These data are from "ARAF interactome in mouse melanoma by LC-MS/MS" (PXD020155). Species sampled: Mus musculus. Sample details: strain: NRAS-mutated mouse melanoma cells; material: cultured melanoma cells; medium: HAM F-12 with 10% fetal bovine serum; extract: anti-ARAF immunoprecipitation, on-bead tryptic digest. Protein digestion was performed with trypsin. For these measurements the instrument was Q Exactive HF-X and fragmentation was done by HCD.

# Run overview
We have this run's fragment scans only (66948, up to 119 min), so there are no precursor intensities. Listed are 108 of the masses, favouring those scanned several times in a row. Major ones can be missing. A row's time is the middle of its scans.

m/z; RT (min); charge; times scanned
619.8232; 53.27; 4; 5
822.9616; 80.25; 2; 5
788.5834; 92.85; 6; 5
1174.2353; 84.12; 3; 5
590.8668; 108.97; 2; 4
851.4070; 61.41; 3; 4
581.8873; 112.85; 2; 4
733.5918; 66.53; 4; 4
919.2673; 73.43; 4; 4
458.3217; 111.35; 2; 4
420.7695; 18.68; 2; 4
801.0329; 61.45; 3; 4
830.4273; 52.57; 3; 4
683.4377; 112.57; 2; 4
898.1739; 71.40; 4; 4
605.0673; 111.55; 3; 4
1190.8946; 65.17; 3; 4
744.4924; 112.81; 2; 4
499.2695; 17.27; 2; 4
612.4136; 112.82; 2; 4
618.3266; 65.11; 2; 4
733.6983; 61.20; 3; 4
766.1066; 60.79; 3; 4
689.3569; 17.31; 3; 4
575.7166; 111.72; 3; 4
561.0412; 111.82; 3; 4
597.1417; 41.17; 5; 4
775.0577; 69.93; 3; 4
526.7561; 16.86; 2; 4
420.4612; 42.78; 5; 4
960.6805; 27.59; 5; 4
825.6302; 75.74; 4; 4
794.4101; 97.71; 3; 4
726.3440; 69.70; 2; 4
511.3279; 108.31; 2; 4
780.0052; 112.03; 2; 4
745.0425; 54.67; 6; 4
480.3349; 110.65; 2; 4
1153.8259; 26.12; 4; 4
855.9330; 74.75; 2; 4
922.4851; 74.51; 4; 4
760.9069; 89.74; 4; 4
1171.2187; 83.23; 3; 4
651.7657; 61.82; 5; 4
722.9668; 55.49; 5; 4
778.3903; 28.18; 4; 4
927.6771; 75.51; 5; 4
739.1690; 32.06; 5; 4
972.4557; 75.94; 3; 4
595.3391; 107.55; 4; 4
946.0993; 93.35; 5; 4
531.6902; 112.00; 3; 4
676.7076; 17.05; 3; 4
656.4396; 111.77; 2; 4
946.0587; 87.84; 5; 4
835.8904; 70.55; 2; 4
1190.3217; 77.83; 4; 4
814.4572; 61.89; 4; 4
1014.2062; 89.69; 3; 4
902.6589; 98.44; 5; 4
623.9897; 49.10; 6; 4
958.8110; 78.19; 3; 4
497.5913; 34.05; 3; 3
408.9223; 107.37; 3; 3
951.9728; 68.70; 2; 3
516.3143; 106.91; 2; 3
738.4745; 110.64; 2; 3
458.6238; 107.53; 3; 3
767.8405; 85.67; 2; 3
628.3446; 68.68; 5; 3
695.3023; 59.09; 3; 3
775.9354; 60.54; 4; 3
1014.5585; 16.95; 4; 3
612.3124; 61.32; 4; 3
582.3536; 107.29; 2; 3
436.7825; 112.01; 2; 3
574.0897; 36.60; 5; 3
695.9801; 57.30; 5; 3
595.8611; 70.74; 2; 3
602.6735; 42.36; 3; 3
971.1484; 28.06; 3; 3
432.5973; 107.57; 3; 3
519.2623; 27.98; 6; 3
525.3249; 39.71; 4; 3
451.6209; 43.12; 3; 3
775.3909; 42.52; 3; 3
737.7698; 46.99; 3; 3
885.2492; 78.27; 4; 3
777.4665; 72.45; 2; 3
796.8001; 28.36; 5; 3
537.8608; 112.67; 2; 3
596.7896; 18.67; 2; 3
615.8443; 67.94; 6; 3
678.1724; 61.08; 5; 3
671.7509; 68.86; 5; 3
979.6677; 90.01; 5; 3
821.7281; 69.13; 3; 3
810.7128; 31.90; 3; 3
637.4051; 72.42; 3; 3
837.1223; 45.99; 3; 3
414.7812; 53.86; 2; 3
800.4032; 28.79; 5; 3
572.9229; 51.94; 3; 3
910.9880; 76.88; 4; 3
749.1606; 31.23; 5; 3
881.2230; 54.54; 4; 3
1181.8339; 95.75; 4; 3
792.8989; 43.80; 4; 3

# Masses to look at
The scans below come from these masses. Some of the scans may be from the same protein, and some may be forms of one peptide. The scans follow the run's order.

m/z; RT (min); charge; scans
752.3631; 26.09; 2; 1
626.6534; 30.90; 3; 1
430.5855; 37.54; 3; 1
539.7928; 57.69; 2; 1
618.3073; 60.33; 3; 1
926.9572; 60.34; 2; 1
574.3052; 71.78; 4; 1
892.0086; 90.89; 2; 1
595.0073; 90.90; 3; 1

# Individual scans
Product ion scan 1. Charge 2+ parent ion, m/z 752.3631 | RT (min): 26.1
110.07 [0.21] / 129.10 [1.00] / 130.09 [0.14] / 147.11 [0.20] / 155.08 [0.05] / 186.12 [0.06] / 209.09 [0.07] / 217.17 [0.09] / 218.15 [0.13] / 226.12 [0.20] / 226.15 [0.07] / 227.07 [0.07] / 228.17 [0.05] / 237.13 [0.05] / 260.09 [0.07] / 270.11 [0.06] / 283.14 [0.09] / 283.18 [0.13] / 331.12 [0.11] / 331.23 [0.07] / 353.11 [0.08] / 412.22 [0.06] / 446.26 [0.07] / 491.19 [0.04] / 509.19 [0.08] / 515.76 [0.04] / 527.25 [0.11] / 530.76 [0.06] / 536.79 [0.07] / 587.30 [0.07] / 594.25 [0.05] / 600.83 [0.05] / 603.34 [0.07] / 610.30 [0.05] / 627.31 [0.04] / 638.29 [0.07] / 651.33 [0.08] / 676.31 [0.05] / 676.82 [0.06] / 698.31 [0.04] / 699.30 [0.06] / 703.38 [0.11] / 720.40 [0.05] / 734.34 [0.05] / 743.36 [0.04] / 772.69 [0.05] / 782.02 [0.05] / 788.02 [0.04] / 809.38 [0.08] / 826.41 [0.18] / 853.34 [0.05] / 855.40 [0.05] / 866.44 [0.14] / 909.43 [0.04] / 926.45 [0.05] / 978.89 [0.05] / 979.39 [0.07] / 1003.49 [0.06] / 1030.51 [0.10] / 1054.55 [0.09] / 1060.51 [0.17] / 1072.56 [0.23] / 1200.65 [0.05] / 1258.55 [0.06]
Suggested sequence: SDGAIGHYSGGGQAVK - very strong, 99%
Matched peaks: y1 147.11; y8 703.38; y9 866.44; y10 1003.49; y11 1060.51; y11^2 530.76; y12^2 587.30; y14^2 651.33; b3 260.09; b4 331.12; b7 638.29; b13^2 594.25; b14 1258.55; y1-H2O 129.10; y1-NH3 130.09; y2-H2O 228.17; a7 610.30; precursor-H2O^2 743.36; immonium H 110.07

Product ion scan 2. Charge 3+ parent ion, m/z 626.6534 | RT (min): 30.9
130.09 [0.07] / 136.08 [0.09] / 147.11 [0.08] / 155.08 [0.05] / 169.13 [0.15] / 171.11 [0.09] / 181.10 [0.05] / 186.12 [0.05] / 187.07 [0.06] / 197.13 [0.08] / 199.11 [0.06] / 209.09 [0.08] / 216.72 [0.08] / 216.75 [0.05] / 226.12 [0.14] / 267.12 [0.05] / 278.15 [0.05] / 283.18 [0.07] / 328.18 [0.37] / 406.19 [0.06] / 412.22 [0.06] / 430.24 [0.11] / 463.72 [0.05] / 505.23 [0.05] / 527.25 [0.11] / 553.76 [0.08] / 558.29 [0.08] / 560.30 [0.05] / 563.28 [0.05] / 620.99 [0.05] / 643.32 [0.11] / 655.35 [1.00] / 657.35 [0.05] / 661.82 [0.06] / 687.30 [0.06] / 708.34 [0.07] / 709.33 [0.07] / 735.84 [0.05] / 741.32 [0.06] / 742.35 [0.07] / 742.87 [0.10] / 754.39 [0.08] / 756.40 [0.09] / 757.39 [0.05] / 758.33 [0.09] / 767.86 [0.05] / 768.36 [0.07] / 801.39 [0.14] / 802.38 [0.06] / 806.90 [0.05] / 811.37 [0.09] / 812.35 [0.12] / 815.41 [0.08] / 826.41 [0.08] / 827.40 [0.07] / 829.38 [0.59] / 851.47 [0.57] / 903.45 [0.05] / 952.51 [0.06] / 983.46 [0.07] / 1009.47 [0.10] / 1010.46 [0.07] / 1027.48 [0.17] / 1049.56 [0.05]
Suggested sequence: QEARSDAAPTPVPQSAPR - very strong, 99%
Matched peaks: y4 430.24; y5 558.29; y6 655.35; y6^2 328.18; y8 851.47; y9 952.51; y10 1049.56; b6 687.30; b7 758.33; b8 829.38; b9^2 463.72; b10 1027.48; b15^2 768.36; b7-NH3 741.32; b8-H2O 811.37; b8-NH3 812.35; b8-H2O^2 406.19; b10-H2O 1009.47; b10-NH3 1010.46; b10-H2O^2 505.23; b11-H2O^2 553.76; a8 801.39; precursor-NH3^3 620.99; int(PV-CO) 169.13; int(PT-CO) 171.11; int(PT-H2O) 181.10; int(DA) 187.07; int(PV) 197.13; int(PT) 199.11; int(PQ) 226.12; int(VPQS) 412.22

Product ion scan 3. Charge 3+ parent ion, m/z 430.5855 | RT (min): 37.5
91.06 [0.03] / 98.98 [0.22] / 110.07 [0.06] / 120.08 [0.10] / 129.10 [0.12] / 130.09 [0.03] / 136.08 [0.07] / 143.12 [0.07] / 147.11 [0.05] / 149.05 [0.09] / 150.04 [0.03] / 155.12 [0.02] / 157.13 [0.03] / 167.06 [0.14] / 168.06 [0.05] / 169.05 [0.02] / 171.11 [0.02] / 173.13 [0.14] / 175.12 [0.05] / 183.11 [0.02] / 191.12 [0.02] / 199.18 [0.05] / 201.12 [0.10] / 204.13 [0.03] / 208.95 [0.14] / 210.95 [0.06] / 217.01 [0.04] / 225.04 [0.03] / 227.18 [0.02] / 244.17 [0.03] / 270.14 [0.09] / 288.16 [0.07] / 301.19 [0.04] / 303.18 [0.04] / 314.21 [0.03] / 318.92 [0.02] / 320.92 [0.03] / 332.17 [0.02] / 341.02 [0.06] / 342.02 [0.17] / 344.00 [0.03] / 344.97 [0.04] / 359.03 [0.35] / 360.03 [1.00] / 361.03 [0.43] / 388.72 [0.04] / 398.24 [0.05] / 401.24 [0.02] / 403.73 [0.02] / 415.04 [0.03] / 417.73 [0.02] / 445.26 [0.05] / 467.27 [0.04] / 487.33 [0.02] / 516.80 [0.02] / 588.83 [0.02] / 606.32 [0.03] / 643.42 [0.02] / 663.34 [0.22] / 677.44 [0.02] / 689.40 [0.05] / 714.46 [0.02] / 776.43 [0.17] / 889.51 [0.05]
Suggested sequence: LSSLIIGSSKER - very strong, 99%
Matched peaks: y1 175.12; y5 606.32; y6 663.34; y6^2 332.17; y7 776.43; y7^2 388.72; y8 889.51; y8^2 445.26; y11^2 588.83; b2 201.12; b3 288.16; b4 401.24; b2-H2O 183.11; b3-H2O 270.14; a2 173.13; int(SLI) 314.21

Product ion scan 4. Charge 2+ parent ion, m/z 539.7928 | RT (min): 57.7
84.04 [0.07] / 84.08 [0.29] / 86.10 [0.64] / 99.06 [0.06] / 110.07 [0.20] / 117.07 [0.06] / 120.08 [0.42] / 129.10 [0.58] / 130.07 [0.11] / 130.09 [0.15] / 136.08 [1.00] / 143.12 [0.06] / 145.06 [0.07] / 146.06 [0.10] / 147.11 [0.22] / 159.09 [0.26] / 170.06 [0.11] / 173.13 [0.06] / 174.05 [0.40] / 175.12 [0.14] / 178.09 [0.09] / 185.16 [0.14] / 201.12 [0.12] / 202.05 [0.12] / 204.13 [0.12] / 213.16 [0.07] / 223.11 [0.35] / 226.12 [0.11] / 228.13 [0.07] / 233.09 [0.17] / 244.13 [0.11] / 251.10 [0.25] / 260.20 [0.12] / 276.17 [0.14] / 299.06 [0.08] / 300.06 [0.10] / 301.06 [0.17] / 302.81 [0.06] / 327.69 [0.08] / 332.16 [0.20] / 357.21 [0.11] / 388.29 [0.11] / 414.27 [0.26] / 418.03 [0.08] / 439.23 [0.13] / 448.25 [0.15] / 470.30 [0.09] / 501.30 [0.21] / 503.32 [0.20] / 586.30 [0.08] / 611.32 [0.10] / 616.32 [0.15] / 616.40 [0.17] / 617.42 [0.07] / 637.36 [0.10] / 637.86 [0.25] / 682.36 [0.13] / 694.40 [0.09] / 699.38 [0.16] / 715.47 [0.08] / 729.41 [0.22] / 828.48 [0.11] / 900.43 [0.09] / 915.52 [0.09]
Suggested sequence: YSVLDSPLGK - very strong, 99%
Matched peaks: y1 147.11; y2 204.13; y4 414.27; y5 501.30; y6 616.32; y7 729.41; y8 828.48; y9 915.52; b2 251.10; y1-H2O 129.10; y1-NH3 130.09; b2-H2O 233.09; b3-H2O 332.16; a2 223.11; immonium K-NH3 84.08; immonium L/I 86.10; immonium Y 136.08

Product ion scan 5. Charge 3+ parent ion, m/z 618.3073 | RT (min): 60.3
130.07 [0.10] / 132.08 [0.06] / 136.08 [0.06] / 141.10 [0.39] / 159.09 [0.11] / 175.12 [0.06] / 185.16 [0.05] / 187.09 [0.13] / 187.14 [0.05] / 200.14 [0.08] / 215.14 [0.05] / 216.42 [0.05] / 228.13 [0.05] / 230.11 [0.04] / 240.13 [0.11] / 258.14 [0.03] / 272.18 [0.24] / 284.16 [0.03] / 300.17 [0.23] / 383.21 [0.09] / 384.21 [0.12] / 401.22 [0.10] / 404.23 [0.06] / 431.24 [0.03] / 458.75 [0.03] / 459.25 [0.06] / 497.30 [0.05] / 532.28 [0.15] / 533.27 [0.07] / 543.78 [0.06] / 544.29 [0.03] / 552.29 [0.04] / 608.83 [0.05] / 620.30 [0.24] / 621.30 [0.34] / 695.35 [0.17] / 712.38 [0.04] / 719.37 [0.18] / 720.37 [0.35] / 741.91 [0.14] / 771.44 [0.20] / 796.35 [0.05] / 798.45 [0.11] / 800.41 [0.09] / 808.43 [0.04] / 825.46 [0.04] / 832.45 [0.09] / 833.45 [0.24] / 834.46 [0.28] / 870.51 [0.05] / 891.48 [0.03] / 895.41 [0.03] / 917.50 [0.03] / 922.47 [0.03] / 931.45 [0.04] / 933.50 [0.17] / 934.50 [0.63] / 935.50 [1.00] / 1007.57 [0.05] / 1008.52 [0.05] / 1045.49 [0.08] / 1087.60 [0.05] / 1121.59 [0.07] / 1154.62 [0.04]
Suggested sequence: NGFRPLDMNLYTQQR - strong, 90%
Matched peaks: y1 175.12; y3 431.24; y4 532.28; y5 695.35; y6 808.43; y7 922.47; b7 800.41; b8 931.45; b9 1045.49; immonium Y 136.08
Probably mixed in: LWTLVSEQTR, charge 2, m/z 616.84; its peaks: b2 300.17; b3 401.22; y3 404.23; y5 620.30; y6 719.37; y7 832.45; y8 933.50

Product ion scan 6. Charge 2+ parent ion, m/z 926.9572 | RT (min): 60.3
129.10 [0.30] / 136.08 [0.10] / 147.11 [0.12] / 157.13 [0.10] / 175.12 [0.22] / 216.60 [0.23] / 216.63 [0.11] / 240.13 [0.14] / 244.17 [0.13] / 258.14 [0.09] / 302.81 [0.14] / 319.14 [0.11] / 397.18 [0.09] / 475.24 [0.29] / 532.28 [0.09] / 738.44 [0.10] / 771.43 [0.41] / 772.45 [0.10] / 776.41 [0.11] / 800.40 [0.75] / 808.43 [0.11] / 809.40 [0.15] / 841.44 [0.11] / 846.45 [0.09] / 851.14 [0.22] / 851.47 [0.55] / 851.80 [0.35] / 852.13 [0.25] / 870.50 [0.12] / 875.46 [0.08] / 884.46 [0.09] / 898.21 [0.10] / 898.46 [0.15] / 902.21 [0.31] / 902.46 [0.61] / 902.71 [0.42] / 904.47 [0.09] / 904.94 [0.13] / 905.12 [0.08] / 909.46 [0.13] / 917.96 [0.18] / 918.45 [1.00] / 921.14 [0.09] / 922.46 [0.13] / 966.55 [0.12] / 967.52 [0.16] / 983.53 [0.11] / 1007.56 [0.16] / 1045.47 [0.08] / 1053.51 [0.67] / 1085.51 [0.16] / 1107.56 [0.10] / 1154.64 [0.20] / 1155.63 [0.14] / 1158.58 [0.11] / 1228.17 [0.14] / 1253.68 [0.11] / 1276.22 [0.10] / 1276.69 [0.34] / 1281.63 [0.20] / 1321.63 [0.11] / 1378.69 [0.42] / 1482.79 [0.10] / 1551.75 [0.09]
The same neutral mass as scan 5, in a different charge state and at about the same time. The peaks in common include that scan's b7, b9, y1, y4, y6 and y7.
Suggested sequence: NGFRPLDMNLYTQQR - very strong, 99%
Matched peaks: y1 175.12; y4 532.28; y6 808.43; y7 922.46; y8 1053.51; y10 1281.63; y11 1378.69; y13^2 841.44; b3 319.14; b4 475.24; b7 800.40; b9 1045.47; b10 1158.58; b11 1321.63; y7-H2O 904.47; precursor-H2O^2 917.96; precursor-NH3^2 918.45; immonium Y 136.08

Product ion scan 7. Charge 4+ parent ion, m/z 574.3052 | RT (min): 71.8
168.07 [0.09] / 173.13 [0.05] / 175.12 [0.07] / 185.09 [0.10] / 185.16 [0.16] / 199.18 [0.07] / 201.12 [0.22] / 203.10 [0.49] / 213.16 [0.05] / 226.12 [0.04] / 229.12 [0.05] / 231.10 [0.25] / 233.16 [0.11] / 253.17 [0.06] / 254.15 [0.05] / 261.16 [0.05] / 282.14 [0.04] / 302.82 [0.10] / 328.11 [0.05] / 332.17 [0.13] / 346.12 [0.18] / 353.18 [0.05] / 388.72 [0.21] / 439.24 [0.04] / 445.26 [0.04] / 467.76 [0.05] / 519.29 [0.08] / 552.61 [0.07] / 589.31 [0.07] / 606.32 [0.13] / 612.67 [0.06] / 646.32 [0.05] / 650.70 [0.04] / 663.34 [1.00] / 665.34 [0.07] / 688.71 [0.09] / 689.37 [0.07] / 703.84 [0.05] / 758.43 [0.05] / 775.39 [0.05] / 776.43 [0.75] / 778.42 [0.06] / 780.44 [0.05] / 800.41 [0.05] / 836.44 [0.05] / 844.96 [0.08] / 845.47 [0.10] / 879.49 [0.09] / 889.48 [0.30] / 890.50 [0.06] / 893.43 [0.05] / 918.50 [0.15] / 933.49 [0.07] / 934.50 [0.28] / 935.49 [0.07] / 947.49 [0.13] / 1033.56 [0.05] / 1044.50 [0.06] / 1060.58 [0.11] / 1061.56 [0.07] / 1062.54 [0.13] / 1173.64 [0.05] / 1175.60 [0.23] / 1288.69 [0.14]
Relative to scan 3, the neutral mass is about 1004.46 Da heavier. Shared peaks include that scan's y1, y5, y6, y6^2, y7, y7^2 and y8^2.
Suggested sequence: TEDLFENRLSSLIIGSSKER - very strong, 99%
Matched peaks: y1 175.12; y4 519.29; y5 606.32; y6 663.34; y6^2 332.17; y7 776.43; y7^2 388.72; y8^2 445.26; y14^2 780.44; y16^2 918.50; y16^3 612.67; y18^3 688.71; b2 231.10; b3 346.12; b3-H2O 328.11; b15-NH3^2 836.44; a2 203.10; int(LS-CO) 173.13; int(LS) 201.12; int(DL) 229.12; int(LF-CO) 233.16; int(LF) 261.16

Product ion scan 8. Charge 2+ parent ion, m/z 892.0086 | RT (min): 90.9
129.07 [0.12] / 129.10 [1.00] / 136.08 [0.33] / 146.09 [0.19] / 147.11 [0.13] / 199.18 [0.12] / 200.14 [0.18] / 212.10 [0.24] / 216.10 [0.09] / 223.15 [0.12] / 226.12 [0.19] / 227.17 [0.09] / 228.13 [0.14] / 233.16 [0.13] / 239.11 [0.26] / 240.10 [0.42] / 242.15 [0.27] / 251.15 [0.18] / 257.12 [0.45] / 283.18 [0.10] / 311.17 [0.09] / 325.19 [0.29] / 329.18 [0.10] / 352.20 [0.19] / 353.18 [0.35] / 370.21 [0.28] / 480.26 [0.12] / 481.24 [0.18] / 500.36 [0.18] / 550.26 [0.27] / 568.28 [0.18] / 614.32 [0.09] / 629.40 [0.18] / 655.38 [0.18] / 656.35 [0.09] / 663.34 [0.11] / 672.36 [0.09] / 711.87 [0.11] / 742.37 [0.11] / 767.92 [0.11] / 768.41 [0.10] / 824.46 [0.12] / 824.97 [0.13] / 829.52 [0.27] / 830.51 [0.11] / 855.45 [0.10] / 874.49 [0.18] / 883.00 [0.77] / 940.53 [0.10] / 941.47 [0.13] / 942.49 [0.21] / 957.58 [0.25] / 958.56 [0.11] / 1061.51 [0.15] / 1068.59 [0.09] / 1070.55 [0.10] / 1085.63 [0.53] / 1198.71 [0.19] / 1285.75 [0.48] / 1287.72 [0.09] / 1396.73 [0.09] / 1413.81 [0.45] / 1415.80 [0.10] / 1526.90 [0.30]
Suggested sequence: QQIQSIQQSIERLLV - very strong, 99%
Matched peaks: y4 500.36; y5 629.40; y7 829.52; y8 957.58; y9 1085.63; y10 1198.71; y11 1285.75; y12 1413.81; y13 1526.90; b2 257.12; b3 370.21; b2-H2O 239.11; b2-NH3 240.10; b3-H2O 352.20; b3-NH3 353.18; b4-H2O 480.26; b4-NH3 481.24; b5-NH3 568.28; b12-NH3^2 711.87; b13-H2O^2 767.92; b13-NH3^2 768.41; b14-H2O^2 824.46; precursor-H2O^2 883.00; int(LL-CO) 199.18; int(QS) 216.10; int(LL) 227.17; int(QI) 242.15; int(IQS-H2O) 311.17; int(IQS) 329.18

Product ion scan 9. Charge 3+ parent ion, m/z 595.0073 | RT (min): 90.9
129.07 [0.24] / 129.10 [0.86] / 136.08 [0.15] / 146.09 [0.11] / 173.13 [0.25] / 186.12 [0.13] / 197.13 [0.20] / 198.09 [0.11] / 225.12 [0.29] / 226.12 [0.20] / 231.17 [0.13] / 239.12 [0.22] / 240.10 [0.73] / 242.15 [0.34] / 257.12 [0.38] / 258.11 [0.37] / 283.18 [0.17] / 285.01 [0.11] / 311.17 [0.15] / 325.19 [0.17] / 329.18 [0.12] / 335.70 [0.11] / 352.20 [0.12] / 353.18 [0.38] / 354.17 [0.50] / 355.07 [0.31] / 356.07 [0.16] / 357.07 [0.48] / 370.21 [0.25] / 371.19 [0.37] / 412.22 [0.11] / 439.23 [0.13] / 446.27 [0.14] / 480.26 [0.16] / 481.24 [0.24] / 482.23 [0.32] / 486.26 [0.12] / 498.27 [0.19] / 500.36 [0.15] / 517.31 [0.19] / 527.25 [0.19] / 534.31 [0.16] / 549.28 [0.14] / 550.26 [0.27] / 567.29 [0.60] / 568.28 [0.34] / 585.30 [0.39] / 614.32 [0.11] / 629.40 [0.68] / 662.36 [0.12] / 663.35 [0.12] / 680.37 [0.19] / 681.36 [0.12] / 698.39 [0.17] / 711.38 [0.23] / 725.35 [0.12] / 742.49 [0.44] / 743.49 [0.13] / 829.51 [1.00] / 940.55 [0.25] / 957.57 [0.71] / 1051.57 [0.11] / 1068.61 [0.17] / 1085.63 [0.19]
Same neutral mass as scan 8, in a different charge state and at about the same time. The peaks in common include scan 8's b2, b3, y4, y5, y7, y8 and y9.
Suggested sequence: QQIQSIQQSIERLLV - very strong, 99%
Matched peaks: y2 231.17; y4 500.36; y5 629.40; y7 829.51; y8 957.57; y9 1085.63; b2 257.12; b3 370.21; b4 498.27; b5 585.30; b6 698.39; y8-NH3 940.55; y9-NH3 1068.61; y9-H2O^2 534.31; b2-H2O 239.12; b2-NH3 240.10; b3-H2O 352.20; b3-NH3 353.18; b4-H2O 480.26; b4-NH3 481.24; b5-H2O 567.29; b6-H2O 680.37; b12-H2O^2 711.38; int(QI) 242.15; int(IQS-H2O) 311.17; int(IQS) 329.18; int(SIER) 486.26

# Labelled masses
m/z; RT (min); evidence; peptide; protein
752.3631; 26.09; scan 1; SDGAIGHYSGGGQAVK; Mgmt
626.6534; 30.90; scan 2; QEARSDAAPTPVPQSAPR; Eif2a
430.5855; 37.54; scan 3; LSSLIIGSSKER; Larp4b
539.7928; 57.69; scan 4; YSVLDSPLGK; Mgmt
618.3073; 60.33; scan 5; NGFRPLDMNLYTQQR; Larp4b
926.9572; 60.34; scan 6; NGFRPLDMNLYTQQR; Larp4b
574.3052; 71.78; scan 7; TEDLFENRLSSLIIGSSKER; Larp4b
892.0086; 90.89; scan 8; QQIQSIQQSIERLLV; Snu13
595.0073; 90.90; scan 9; QQIQSIQQSIERLLV; Snu13

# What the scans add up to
- Scans 1 and 4: 2 peptides of Methylated-DNA--protein-cysteine methyltransferase (Mgmt, P26187). These scans cover residues 9-18 and 155-170 of its 211 residues.
- Scans 3, 5, 6 and 7: 3 peptides of La-related protein 4B (Larp4b, Q6A0A2). These scans cover residues 324-338 and 548-567 of its 741 residues.